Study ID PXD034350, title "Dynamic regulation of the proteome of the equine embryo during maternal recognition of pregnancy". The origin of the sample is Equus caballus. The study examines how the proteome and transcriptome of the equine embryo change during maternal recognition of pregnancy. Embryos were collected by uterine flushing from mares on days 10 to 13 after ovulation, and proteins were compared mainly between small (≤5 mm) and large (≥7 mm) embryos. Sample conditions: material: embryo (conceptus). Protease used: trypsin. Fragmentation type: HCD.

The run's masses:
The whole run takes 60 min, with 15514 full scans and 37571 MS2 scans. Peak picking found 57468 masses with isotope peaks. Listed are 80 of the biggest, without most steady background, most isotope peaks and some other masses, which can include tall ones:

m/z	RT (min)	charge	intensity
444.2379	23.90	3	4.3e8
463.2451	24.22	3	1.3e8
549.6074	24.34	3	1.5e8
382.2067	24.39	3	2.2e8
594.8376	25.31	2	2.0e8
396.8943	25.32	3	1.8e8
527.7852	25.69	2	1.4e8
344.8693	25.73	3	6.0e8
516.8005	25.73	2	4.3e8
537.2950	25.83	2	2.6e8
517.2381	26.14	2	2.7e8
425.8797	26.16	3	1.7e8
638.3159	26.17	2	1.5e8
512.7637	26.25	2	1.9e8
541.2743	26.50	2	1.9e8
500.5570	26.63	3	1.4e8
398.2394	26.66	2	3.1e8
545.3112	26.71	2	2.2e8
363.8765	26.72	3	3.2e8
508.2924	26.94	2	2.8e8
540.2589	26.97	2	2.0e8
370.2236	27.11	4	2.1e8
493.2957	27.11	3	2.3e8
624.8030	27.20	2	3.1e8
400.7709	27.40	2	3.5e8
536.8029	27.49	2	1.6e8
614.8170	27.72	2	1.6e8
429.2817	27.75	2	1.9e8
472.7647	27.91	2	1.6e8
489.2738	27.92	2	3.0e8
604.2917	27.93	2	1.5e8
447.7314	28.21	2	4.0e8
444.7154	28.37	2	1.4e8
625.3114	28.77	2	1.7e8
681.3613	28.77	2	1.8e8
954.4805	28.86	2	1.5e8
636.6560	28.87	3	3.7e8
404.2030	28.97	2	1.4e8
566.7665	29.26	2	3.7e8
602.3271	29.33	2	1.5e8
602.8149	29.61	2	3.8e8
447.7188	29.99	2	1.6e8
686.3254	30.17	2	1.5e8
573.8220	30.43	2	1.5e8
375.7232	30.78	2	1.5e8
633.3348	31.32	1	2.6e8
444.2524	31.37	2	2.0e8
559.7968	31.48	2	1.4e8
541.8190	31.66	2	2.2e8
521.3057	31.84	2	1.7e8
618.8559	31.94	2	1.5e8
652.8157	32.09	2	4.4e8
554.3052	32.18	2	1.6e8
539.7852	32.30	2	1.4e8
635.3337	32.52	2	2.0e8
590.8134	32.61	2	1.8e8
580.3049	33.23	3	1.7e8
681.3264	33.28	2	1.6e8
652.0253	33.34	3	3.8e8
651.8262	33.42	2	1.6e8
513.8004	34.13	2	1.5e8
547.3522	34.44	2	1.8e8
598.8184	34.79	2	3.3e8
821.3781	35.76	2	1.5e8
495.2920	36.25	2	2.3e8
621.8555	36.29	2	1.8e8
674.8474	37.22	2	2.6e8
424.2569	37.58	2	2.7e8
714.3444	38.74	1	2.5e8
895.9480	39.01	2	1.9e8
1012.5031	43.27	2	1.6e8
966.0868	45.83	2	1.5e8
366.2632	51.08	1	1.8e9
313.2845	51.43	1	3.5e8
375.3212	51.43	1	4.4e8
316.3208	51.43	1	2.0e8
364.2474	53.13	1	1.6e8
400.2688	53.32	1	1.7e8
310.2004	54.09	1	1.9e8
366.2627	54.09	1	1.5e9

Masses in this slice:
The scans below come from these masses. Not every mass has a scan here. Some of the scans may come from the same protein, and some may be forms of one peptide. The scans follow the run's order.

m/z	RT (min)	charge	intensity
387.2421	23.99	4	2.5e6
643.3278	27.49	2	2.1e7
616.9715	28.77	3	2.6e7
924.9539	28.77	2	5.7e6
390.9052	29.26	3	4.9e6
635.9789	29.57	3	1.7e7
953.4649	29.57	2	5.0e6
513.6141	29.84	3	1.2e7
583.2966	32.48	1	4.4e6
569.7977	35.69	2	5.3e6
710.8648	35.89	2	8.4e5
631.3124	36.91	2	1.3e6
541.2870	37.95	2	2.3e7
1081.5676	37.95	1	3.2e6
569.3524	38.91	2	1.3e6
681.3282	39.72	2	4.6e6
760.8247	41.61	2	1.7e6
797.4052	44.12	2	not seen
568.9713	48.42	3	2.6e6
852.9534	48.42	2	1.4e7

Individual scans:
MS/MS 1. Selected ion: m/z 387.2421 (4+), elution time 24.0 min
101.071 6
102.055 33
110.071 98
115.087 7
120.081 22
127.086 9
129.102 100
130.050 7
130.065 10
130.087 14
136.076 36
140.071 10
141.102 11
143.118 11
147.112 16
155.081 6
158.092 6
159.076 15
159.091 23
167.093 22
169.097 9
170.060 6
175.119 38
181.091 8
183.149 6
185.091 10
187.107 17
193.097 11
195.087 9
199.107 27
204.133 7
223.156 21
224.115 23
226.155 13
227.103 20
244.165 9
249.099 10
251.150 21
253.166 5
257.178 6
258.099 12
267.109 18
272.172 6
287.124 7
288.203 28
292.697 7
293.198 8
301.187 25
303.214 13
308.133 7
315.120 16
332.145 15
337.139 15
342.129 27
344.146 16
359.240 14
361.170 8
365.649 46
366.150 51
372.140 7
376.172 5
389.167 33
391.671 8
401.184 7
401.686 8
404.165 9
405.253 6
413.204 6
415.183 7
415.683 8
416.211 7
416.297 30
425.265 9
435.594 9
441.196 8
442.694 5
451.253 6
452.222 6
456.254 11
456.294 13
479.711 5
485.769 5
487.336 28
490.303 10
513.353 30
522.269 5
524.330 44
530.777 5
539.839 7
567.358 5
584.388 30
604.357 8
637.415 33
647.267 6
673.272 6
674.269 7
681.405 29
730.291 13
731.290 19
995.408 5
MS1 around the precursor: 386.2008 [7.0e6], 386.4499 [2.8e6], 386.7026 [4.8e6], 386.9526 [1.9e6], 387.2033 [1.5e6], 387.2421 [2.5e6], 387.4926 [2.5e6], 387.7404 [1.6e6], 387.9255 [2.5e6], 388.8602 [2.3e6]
Peaks accounted for:
- 175.119: y1
- 272.172: y2
- 456.254: y4
- 681.405: y6
- 405.253: y7^2+
- 490.303: y9^2+
- 539.839: y10^2+
- 604.357: y11^2+
- 435.594: y12^3+
- 567.358: b5
- 158.092: y1-NH3
- 451.253: b4-NH3
- 102.055: Imm-E
Proposed peptide: KLPEVAVKPKPSPR
Estimated probability: 90%

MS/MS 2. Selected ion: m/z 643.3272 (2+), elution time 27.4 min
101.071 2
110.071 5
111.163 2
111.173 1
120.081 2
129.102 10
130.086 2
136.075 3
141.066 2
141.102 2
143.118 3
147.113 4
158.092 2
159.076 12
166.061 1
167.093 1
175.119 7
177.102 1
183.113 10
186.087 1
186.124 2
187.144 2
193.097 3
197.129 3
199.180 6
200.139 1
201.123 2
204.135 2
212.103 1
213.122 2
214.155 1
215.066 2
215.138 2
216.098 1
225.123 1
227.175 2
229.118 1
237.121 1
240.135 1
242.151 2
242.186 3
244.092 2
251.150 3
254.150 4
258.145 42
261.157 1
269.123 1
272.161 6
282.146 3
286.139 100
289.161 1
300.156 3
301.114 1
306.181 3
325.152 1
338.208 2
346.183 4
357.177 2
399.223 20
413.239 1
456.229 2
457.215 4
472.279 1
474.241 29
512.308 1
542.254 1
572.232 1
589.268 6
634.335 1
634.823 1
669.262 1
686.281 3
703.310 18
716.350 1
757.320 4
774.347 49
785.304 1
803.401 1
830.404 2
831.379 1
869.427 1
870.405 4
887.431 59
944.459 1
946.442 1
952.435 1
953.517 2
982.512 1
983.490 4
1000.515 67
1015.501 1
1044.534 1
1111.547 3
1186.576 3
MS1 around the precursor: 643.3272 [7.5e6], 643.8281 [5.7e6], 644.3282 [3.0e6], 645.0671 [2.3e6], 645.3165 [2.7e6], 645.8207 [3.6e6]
Peaks accounted for:
- 175.119: y1
- 289.161: y2
- 346.183: y3
- 474.241: y4
- 589.268: y5
- 703.310: y6
- 774.347: y7
- 887.431: y8
- 1000.515: y9
- 1186.576: y10
- 286.139: b2
- 399.223: b3
- 512.308: b4
- 1111.547: b10
- 158.092: y1-NH3
- 456.229: y4-H2O
- 457.215: y4-NH3
- 686.281: y6-NH3
- 757.320: y7-NH3
- 869.427: y8-H2O
- 870.405: y8-NH3
- 982.512: y9-H2O
- 983.490: y9-NH3
- 258.145: a2
- 186.087: internal-AN
- 199.180: internal-II-CO
- 216.098: internal-DQ-CO
- 227.175: internal-II
- 244.092: internal-DQ
- 272.161: internal-E[Carbamidomethyl]I-CO
- 282.146: internal-E[Carbamidomethyl]I-H2O
- 300.156: internal-E[Carbamidomethyl]I
- 301.114: internal-AND
- 413.239: internal-E[Carbamidomethyl]II
- 101.071: Imm-Q
Proposed peptide: VE[Carbamidomethyl]IIANDQGNR
Estimated probability: 75%
Other contenders: [Carbamidomethyl]-VEIIANDQGNR (10%); VE[Carbamidomethyl]ILANDQGNR (5%)

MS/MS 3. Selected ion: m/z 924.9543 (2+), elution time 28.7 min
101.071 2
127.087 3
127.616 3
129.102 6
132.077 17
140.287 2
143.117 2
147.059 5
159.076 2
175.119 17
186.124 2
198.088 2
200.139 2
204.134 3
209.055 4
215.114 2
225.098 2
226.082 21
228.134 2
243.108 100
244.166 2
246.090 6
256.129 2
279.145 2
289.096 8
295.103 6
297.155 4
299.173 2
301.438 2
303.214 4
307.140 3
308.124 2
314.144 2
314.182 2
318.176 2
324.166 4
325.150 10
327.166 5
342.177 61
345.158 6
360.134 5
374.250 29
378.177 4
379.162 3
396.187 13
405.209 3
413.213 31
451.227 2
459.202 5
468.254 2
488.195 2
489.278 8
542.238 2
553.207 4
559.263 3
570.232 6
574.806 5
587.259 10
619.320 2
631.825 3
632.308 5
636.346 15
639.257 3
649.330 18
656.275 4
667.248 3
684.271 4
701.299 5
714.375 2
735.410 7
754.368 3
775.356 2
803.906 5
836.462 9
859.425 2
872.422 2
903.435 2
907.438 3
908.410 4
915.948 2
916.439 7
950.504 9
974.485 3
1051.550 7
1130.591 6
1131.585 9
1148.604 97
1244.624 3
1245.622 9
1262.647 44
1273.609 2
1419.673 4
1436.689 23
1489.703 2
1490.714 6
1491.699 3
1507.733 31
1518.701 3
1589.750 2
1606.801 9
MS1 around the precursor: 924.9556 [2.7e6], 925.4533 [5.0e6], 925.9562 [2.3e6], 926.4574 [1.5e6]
Peaks accounted for:
- 175.119: y1
- 303.214: y2
- 374.250: y3
- 489.278: y4
- 636.346: y5
- 735.410: y6
- 836.462: y7
- 950.504: y8
- 1436.689: y12
- 1507.733: y13
- 754.368: y13^2+
- 1606.801: y14
- 803.906: y14^2+
- 243.108: b2
- 342.177: b3
- 413.213: b4
- 619.320: y5-NH3
- 1419.673: y12-NH3
- 1490.714: y13-NH3
- 859.425: y15-NH3^2+
- 225.098: b2-H2O
- 226.082: b2-NH3
- 324.166: b3-H2O
- 325.150: b3-NH3
- 396.187: b4-NH3
- 542.238: b5-H2O
- 656.275: b6-H2O
- 215.114: a2
- 314.182: a3
- 915.948: p-H2O^2+
- 916.439: p-NH3^2+
- 200.139: internal-AK
- 228.134: internal-QV
- 299.173: internal-QVA
- 101.071: Imm-Q
Proposed peptide: NQVAM[Oxidation]NPQNTVFDAKR
Estimated probability: 99%

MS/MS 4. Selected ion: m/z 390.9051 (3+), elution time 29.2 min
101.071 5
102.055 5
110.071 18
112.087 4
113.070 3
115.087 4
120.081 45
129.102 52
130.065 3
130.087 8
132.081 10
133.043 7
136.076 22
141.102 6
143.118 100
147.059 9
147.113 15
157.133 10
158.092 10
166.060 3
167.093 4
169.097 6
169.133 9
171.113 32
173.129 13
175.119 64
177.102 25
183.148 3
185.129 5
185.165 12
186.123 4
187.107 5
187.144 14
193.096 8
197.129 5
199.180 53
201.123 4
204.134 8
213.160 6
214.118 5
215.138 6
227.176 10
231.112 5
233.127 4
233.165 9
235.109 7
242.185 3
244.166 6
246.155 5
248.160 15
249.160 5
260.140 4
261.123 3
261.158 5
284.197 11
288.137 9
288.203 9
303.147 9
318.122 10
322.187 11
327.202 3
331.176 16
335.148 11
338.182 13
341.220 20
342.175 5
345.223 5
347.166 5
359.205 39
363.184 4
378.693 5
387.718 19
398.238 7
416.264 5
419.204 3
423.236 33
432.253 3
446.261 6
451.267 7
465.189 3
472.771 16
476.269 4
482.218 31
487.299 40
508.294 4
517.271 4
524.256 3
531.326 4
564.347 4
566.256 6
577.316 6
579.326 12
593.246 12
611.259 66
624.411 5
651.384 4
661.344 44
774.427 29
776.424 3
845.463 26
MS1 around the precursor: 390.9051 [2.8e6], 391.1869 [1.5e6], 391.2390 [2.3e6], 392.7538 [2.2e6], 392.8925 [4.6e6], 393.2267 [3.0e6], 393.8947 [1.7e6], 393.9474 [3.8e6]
Peaks accounted for: none made
Proposed peptide: no confident match

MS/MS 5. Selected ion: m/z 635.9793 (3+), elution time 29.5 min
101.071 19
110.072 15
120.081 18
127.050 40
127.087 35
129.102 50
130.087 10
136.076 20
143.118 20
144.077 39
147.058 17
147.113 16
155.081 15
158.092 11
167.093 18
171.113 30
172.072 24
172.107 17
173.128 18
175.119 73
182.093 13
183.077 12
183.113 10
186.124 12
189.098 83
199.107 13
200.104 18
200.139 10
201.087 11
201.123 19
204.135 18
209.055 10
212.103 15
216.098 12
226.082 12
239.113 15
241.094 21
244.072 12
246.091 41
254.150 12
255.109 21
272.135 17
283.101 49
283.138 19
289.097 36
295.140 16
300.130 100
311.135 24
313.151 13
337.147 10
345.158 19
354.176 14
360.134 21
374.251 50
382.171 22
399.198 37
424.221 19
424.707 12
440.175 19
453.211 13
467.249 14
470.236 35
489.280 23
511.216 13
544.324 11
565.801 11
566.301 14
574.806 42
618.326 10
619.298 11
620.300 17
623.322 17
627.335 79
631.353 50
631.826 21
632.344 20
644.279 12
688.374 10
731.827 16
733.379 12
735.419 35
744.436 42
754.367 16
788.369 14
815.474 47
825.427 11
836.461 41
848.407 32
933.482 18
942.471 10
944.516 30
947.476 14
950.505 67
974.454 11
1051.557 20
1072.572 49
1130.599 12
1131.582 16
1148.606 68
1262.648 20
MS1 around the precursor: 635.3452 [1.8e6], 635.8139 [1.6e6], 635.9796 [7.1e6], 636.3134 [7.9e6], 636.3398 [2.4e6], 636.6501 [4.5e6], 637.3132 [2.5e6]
Relative to scan 3, the neutral mass is about 57.02 Da heavier. Recurring here: that scan's y1, y3, y4, y6, y7, y8 and y13^2+. Moved by the same mass: that scan's b2 to 300.130, b3 to 399.198, b4 to 470.236.
Peaks accounted for:
- 175.119: y1
- 374.251: y3
- 489.280: y4
- 735.419: y6
- 836.461: y7
- 950.505: y8
- 754.367: y13^2+
- 172.072: b1
- 300.130: b2
- 399.198: b3
- 470.236: b4
- 158.092: y1-NH3
- 933.482: y8-NH3
- 283.101: b2-NH3
- 382.171: b3-NH3
- 453.211: b4-NH3
- 144.077: a1
- 272.135: a2
- 101.071: Imm-Q
- 120.081: Imm-F
Proposed peptide: [Carbamidomethyl]-NQVAM[Oxidation]NPQNTVFDAKR
Estimated probability: 90%

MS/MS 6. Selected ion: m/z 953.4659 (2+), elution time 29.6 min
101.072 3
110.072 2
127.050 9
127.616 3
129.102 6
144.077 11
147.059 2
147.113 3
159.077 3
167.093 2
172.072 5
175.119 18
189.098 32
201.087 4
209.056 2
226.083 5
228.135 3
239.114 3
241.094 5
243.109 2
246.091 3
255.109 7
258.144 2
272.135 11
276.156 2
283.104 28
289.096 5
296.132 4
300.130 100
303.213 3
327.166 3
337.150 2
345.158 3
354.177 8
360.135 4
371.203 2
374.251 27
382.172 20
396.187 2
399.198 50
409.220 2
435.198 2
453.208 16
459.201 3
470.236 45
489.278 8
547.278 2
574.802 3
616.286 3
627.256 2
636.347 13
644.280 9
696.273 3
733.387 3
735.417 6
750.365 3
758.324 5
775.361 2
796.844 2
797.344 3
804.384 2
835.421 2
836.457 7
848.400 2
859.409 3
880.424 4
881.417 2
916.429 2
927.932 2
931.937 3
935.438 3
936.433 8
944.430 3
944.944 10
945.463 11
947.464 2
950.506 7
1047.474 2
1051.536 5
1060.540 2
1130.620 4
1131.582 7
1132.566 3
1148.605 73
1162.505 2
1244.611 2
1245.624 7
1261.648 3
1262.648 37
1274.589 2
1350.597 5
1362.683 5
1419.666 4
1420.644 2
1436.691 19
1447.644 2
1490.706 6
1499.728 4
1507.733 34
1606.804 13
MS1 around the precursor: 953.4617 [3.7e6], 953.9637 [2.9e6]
The same neutral mass as scan 5, at another charge and at about the same time. Recurring here: scan 5's b3, b4, y1, y3, y4, y6, y7 and y8.
Peaks accounted for:
- 175.119: y1
- 303.213: y2
- 374.251: y3
- 489.278: y4
- 636.347: y5
- 735.417: y6
- 836.457: y7
- 950.506: y8
- 1436.691: y12
- 1507.733: y13
- 1606.804: y14
- 172.072: b1
- 300.130: b2
- 399.198: b3
- 470.236: b4
- 1419.666: y12-NH3
- 1490.706: y13-NH3
- 283.104: b2-NH3
- 382.172: b3-NH3
- 453.208: b4-NH3
- 144.077: a1
- 272.135: a2
- 371.203: a3
- 944.944: p-NH3^2+
- 228.135: internal-QV
- 243.109: internal-QN
- 101.072: Imm-Q
Proposed peptide: [Carbamidomethyl]-NQVAM[Oxidation]NPQNTVFDAKR
Estimated probability: 85%

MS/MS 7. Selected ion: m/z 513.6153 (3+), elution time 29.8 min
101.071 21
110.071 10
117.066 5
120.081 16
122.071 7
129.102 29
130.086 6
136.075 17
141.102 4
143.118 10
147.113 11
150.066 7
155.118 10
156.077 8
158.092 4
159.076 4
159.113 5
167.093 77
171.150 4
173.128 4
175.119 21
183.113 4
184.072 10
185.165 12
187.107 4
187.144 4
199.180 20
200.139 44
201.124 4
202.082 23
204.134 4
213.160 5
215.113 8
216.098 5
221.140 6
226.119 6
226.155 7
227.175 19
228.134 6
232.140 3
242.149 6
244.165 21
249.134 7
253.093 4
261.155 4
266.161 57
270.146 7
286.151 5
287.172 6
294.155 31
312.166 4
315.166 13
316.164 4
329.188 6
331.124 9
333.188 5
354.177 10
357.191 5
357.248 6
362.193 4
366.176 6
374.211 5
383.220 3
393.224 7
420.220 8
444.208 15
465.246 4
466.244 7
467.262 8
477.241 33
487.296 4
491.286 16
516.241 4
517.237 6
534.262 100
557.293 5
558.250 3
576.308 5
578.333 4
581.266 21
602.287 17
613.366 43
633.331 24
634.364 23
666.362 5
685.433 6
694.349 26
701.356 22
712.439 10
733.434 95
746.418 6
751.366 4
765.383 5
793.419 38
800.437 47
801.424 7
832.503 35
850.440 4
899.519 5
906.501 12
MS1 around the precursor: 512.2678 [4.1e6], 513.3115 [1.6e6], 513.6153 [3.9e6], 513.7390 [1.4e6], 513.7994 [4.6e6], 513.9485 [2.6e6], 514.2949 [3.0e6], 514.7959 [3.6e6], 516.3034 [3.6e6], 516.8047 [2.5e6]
Peaks accounted for: none made
Proposed peptide: not identified

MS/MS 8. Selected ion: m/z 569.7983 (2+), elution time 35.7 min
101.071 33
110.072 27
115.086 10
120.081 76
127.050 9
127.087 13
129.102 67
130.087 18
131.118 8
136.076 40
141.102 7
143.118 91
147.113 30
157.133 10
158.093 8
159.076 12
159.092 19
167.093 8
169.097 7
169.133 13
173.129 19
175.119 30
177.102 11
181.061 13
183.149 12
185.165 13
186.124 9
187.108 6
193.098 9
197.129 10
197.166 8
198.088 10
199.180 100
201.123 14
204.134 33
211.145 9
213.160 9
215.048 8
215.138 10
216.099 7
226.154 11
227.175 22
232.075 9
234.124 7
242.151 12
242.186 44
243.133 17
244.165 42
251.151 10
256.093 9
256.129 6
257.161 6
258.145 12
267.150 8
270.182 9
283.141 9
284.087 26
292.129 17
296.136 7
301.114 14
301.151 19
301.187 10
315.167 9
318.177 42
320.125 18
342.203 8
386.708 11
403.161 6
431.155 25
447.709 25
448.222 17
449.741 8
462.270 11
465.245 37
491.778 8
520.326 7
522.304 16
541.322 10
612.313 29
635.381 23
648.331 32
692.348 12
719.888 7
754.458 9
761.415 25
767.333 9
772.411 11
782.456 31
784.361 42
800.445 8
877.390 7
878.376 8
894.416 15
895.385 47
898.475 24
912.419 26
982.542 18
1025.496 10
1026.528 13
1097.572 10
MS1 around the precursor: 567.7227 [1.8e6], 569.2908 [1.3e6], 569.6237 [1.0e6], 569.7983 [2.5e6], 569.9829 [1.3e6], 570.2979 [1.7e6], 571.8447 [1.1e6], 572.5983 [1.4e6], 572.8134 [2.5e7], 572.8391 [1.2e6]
Peaks accounted for:
- 147.113: y1
- 204.134: y2
- 318.177: y3
- 465.245: y4
- 612.313: y5
- 784.361: y6
- 912.419: y7
- 1025.496: y8
- 227.175: b2
- 129.102: y1-H2O
- 130.087: y1-NH3
- 186.124: y2-H2O
- 187.108: y2-NH3
- 301.151: y3-NH3
- 448.222: y4-NH3
- 767.333: y6-NH3
- 894.416: y7-H2O
- 895.385: y7-NH3
- 447.709: y7-H2O^2+
- 199.180: a2
- 101.071: Imm-Q
- 120.081: Imm-F
Proposed peptide: LLQD[Carbamidomethyl]FFNGK
Estimated probability: 90%

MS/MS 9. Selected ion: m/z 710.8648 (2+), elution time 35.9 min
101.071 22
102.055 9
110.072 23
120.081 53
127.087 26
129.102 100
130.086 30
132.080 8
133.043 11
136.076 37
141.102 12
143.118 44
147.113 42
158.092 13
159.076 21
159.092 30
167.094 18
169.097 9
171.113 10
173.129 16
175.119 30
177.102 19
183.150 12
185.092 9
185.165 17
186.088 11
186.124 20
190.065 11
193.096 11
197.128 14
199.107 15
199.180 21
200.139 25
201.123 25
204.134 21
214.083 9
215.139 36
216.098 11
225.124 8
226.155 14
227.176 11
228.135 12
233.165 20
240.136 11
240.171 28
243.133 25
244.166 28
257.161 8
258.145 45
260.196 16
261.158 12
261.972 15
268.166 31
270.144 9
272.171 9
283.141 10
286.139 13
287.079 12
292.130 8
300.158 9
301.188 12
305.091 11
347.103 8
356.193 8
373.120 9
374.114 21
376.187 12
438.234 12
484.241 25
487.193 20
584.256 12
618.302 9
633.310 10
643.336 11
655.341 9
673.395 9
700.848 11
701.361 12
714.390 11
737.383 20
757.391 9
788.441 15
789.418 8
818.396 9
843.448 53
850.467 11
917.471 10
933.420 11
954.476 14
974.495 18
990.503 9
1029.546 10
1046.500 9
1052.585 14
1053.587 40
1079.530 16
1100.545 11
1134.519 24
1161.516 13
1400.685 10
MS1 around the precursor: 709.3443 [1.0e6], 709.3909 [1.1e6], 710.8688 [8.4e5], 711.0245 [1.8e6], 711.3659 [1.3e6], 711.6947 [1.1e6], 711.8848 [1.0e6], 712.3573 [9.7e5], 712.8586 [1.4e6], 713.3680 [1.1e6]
Peaks accounted for:
- 147.113: y1
- 260.196: y2
- 673.395: y5
- 788.441: y6
- 200.139: b2
- 301.188: b3
- 633.310: b6
- 1161.516: b10
- 129.102: y1-H2O
- 130.086: y1-NH3
- 101.071: Imm-Q
- 102.055: Imm-E
Proposed peptide: KATM[Oxidation]QGDREQLK
Estimated probability: 90%

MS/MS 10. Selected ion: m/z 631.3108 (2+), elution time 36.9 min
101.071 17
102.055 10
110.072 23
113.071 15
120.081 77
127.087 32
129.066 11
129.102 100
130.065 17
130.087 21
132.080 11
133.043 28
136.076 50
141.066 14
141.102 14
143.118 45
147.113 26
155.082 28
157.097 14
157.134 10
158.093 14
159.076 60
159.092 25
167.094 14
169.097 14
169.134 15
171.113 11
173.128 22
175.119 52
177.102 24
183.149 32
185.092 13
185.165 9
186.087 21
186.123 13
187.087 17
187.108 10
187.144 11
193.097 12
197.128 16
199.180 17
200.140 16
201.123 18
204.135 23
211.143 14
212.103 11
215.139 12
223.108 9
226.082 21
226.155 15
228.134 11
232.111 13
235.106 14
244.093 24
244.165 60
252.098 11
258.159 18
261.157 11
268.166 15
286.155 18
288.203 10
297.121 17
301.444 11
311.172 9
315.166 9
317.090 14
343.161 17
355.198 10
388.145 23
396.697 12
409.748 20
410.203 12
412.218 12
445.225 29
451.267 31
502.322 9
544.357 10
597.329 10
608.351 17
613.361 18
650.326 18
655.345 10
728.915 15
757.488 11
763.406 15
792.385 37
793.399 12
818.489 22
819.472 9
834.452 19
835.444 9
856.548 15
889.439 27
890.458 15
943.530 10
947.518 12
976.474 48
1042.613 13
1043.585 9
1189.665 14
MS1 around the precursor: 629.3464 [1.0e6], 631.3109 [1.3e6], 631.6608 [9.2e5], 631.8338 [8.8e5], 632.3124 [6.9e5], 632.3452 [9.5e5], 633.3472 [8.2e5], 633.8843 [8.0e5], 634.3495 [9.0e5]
Peaks accounted for:
- 288.203: y2
- 451.267: y3
- 792.385: y6
- 396.697: y6^2+
- 889.439: y7
- 445.225: y7^2+
- 976.474: y8
- 286.155: b2
- 258.159: a2
- 102.055: Imm-E
- 136.076: Imm-Y
- 159.092: Imm-W
Proposed peptide: VWSPPEDYRL
Estimated probability: 95%

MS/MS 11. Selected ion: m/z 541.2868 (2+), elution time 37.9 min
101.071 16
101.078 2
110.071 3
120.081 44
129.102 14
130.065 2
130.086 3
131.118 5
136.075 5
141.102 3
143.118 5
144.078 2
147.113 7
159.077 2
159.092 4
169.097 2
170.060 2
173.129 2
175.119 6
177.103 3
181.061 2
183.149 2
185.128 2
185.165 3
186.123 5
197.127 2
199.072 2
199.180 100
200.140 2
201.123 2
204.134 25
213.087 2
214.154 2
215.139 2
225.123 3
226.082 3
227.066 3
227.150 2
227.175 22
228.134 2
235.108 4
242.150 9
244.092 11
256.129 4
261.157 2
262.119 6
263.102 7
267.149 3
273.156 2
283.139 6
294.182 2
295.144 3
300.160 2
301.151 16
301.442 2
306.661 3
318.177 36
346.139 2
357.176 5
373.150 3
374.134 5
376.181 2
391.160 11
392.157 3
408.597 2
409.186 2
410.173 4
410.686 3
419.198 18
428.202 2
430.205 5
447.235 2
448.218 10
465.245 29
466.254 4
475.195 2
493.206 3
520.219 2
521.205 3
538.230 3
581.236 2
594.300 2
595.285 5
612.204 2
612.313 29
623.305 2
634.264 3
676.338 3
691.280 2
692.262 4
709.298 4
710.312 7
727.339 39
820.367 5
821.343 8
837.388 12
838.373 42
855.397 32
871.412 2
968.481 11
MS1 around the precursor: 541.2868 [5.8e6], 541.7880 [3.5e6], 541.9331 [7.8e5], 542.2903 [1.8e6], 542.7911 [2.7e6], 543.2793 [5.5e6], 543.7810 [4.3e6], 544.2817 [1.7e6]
Against scan 8, this peptide measures about 57.02 Da lighter. Shared peaks include scan 8's b2, y1, y2, y3, y4 and y5. Moved by the same mass: that scan's y6 to 727.339, y7 to 855.397, y8 to 968.481.
Peaks accounted for:
- 147.113: y1
- 204.134: y2
- 318.177: y3
- 465.245: y4
- 612.313: y5
- 306.661: y5^2+
- 727.339: y6
- 855.397: y7
- 428.202: y7^2+
- 968.481: y8
- 227.175: b2
- 129.102: y1-H2O
- 130.086: y1-NH3
- 186.123: y2-H2O
- 301.151: y3-NH3
- 447.235: y4-H2O
- 448.218: y4-NH3
- 595.285: y5-NH3
- 710.312: y6-NH3
- 837.388: y7-H2O
- 838.373: y7-NH3
- 419.198: y7-H2O^2+
- 199.180: a2
- 214.154: internal-LQ-CO
- 235.108: internal-DF-CO
- 242.150: internal-LQ
- 244.092: internal-QD
- 262.119: internal-FN
- 263.102: internal-DF
- 267.149: internal-FF-CO
- 295.144: internal-FF
- 357.176: internal-LQD
- 391.160: internal-QDF
- 409.186: internal-FFN
- 410.173: internal-DFF
- 538.230: internal-QDFF
- 101.071: Imm-Q
- 120.081: Imm-F
Proposed peptide: LLQDFFNGK
Estimated probability: 99%

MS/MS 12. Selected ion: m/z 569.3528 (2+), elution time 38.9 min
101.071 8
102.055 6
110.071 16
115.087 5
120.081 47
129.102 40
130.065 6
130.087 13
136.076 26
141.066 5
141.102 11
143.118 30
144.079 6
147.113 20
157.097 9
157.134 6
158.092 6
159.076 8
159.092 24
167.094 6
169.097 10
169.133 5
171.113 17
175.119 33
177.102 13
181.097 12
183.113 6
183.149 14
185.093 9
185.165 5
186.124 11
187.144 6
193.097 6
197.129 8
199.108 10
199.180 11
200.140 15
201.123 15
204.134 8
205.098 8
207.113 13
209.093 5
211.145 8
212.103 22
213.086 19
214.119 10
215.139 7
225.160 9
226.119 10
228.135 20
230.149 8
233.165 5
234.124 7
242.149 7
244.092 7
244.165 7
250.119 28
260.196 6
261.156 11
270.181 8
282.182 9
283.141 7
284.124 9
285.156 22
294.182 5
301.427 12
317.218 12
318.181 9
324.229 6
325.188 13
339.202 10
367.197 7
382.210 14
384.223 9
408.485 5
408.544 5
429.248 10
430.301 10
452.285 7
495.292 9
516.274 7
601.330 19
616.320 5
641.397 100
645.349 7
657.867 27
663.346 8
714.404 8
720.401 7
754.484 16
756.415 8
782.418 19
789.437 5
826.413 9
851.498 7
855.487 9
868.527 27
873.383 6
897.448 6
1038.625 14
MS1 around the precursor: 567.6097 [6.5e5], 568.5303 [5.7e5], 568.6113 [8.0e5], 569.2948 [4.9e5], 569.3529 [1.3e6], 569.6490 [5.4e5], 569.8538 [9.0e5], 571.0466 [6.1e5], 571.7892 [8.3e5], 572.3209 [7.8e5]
Peaks accounted for:
- 147.113: y1
- 260.196: y2
- 317.218: y3
- 430.301: y4
- 641.397: y6
- 754.484: y7
- 868.527: y8
- 1038.625: y10
- 157.097: b2
- 270.181: b3
- 384.223: b4
- 130.087: y1-NH3
- 851.498: y8-NH3
- 367.197: b4-NH3
- 129.102: a2
- 285.156: internal-GLN
- 325.188: internal-NLP
- 382.210: internal-PNIG
- 495.292: internal-PNIGI
Proposed peptide: VGLNLPNIGIK
Estimated probability: 99%

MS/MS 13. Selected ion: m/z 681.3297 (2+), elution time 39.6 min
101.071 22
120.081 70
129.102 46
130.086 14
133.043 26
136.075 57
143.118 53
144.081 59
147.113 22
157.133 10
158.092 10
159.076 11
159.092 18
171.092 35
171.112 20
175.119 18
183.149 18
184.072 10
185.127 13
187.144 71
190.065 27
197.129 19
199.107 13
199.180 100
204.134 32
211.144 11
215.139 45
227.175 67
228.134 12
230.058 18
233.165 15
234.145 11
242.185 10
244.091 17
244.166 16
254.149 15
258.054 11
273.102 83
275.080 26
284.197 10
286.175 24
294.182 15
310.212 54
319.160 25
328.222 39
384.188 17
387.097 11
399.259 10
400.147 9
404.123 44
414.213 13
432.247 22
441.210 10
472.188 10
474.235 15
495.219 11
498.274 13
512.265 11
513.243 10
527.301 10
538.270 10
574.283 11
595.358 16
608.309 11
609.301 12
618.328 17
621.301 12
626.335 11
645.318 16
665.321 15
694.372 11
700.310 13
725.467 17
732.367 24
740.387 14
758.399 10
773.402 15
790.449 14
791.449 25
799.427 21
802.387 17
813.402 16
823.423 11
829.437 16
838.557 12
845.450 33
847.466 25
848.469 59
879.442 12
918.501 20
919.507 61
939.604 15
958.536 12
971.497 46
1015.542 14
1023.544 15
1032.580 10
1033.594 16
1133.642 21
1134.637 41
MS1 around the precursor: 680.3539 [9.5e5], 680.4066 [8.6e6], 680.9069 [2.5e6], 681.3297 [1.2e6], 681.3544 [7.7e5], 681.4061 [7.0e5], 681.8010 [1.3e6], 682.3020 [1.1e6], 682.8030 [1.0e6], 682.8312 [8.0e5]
Peaks accounted for:
- 147.113: y1
- 319.160: y2
- 432.247: y3
- 618.328: y4
- 732.367: y5
- 845.450: y6
- 958.536: y7
- 275.080: b2
- 404.123: b3
- 129.102: y1-H2O
- 130.086: y1-NH3
- 258.054: b2-NH3
- 387.097: b3-NH3
- 133.043: a1
- 159.092: Imm-W
Proposed peptide: C[Carbamidomethyl]NEIINWLD[Carbamidomethyl]K
Estimated probability: 40%

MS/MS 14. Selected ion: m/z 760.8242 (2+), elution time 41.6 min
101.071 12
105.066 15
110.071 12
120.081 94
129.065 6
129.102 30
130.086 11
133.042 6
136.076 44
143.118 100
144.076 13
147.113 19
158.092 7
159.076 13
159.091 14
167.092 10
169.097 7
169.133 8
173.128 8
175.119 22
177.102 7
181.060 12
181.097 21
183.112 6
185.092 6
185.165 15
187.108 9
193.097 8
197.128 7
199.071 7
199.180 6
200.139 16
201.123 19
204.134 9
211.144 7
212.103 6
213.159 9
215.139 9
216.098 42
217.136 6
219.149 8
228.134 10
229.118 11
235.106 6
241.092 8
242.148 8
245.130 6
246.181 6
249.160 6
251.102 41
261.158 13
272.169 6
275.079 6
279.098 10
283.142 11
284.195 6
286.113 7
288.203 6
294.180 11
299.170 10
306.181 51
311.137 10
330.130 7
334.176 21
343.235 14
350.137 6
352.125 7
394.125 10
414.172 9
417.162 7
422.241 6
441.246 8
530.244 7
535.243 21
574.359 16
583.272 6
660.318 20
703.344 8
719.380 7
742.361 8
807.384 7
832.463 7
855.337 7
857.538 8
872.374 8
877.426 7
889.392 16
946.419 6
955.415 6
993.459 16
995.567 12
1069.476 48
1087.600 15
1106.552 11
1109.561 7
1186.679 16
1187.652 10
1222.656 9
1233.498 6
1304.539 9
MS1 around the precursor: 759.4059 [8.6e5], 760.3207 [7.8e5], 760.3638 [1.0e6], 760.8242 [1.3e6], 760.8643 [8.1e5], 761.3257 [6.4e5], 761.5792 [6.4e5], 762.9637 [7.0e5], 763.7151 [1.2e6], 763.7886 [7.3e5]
Peaks accounted for:
- 147.113: y1
- 294.180: y2
- 441.246: y3
- 703.344: y5
- 889.392: y7
- 946.419: y8
- 1233.498: y11
- 1304.539: y12
- 216.098: b2
- 129.102: y1-H2O
- 130.086: y1-NH3
- 872.374: y7-NH3
- 199.071: b2-NH3
- 101.071: Imm-Q
- 120.081: Imm-F
Proposed peptide: SQAGDDGDAFDFFK picked at isotope +1
Estimated probability: 90%

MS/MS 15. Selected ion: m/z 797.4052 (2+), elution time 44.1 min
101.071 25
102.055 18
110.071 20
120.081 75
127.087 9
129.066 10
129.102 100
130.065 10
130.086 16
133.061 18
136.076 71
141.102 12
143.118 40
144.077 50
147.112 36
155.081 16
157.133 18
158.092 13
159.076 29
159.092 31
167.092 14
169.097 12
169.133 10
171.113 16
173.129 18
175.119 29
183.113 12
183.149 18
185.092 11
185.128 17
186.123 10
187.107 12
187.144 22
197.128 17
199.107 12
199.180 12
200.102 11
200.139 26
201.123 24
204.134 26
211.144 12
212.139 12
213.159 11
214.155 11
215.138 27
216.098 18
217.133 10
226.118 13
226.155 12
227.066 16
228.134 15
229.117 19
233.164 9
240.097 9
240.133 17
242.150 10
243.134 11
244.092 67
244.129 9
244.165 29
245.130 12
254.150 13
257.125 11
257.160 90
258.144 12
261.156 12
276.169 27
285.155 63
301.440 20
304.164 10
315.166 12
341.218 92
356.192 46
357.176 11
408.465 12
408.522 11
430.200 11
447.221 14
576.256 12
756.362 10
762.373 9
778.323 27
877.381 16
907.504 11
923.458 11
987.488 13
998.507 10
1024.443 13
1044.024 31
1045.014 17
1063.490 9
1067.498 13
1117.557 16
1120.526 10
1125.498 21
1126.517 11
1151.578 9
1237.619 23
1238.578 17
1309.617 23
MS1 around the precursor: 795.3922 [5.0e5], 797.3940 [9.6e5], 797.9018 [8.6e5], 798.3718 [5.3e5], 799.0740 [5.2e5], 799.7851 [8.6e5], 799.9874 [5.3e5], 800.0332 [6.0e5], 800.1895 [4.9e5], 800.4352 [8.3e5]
Peaks accounted for:
- 147.112: y1
- 907.504: y7
- 1237.619: y10
- 244.092: b2
- 357.176: b3
- 129.102: y1-H2O
- 130.086: y1-NH3
- 258.144: y2-H2O
- 227.066: b2-NH3
- 216.098: a2
- 101.071: Imm-Q
- 102.055: Imm-E
- 136.076: Imm-Y
Proposed peptide: DQLSDQYLELLEK
Estimated probability: 90%

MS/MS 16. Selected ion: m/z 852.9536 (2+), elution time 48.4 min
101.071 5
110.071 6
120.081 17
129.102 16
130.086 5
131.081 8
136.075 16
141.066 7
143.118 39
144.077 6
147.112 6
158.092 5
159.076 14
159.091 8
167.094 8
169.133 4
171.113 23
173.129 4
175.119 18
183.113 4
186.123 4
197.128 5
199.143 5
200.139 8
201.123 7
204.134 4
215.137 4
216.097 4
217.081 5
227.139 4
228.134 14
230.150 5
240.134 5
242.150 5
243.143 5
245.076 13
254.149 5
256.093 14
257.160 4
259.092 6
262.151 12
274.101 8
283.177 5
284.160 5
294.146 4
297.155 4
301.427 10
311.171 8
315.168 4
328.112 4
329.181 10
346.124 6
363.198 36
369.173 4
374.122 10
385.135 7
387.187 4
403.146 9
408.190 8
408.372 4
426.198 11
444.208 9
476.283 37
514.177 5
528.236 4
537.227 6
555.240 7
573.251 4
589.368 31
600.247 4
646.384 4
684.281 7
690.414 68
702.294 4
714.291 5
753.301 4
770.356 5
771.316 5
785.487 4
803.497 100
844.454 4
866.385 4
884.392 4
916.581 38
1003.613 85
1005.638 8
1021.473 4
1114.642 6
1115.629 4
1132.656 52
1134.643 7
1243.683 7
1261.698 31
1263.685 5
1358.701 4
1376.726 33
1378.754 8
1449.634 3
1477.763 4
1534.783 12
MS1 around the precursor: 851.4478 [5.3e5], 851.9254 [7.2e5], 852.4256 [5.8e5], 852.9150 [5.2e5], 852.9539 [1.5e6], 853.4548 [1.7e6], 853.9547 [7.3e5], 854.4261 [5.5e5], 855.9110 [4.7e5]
Peaks accounted for:
- 175.119: y1
- 262.151: y2
- 363.198: y3
- 476.283: y4
- 589.368: y5
- 690.414: y6
- 803.497: y7
- 916.581: y8
- 1003.613: y9
- 1132.656: y10
- 1261.698: y11
- 1376.726: y12
- 1477.763: y13
- 1534.783: y14
- 171.113: b2
- 228.134: b3
- 329.181: b4
- 444.208: b5
- 573.251: b6
- 702.294: b7
- 158.092: y1-NH3
- 785.487: y7-H2O
- 1114.642: y10-H2O
- 1115.629: y10-NH3
- 1243.683: y11-H2O
- 311.171: b4-H2O
- 426.198: b5-H2O
- 555.240: b6-H2O
- 684.281: b7-H2O
- 771.316: b8-H2O
- 884.392: b9-H2O
- 143.118: a2
- 200.139: a3
- 131.081: internal-GT-CO
- 141.066: internal-GT-H2O
- 159.076: internal-GT
- 173.129: internal-SI-CO
- 183.113: internal-SI-H2O
- 197.128: internal-LT-H2O
- 201.123: internal-SI
- 215.137: internal-LT
- 217.081: internal-TD
- 245.076: internal-DE
- 256.093: internal-GTD-H2O
- 259.092: internal-EE
- 274.101: internal-GTD
- 328.112: internal-TDE-H2O
- 346.124: internal-TDE
- 374.122: internal-DEE
- 387.187: internal-LGTD
- 403.146: internal-GTDE
Proposed peptide: GLGTDEESILTLLTSR
Estimated probability: 99%

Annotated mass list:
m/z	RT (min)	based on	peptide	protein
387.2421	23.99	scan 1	KLPEVAVKPKPSPR	HS1BP3
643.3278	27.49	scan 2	VE[Carbamidomethyl]IIANDQGNR (site uncertain)	HSPA8
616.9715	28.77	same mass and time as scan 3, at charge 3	NQVAM[Oxidation]NPQNTVFDAKR	a variant or close relative of HSPA8
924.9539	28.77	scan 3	NQVAM[Oxidation]NPQNTVFDAKR	a variant or close relative of HSPA8
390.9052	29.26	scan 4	unknown	-
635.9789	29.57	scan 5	[Carbamidomethyl]-NQVAM[Oxidation]NPQNTVFDAKR	a variant or close relative of HSPA8
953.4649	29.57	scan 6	[Carbamidomethyl]-NQVAM[Oxidation]NPQNTVFDAKR	a variant or close relative of HSPA8
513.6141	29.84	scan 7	unknown	-
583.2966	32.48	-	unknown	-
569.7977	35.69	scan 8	LLQD[Carbamidomethyl]FFNGK	HSPA8
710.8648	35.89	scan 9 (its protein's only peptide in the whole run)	KATM[Oxidation]QGDREQLK	ADNP (rests on one peptide)
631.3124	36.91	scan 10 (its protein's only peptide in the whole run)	VWSPPEDYRL	MRPL13 (rests on one peptide)
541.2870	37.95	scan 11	LLQDFFNGK	HSPA8
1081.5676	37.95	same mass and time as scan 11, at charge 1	LLQDFFNGK	HSPA8
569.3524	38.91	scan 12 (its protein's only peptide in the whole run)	VGLNLPNIGIK	MVK (rests on one peptide)
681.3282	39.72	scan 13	C[Carbamidomethyl]NEIINWLD[Carbamidomethyl]K (only a guess)	HSPA8, if the peptide is right
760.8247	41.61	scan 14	SQAGDDGDAFDFFK picked at isotope +1	HS1BP3
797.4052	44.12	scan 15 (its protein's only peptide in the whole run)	DQLSDQYLELLEK	CCDC93 (rests on one peptide)
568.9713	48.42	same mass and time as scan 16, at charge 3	GLGTDEESILTLLTSR	ANXA5
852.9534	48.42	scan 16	GLGTDEESILTLLTSR	ANXA5

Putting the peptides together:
- Scans 1 and 14: 2 peptides of HCLS1-binding protein 3 (HS1BP3, F6Q1Z1). These scans cover residues 157-170 and 216-229 of its 394 residues.
- Scans 2, 3, 5, 6, 8 and 11: 3 peptides of Heat shock cognate 71 kDa protein (HSPA8, A2Q0Z1) or of its close relatives. Scan 13 may belong here too.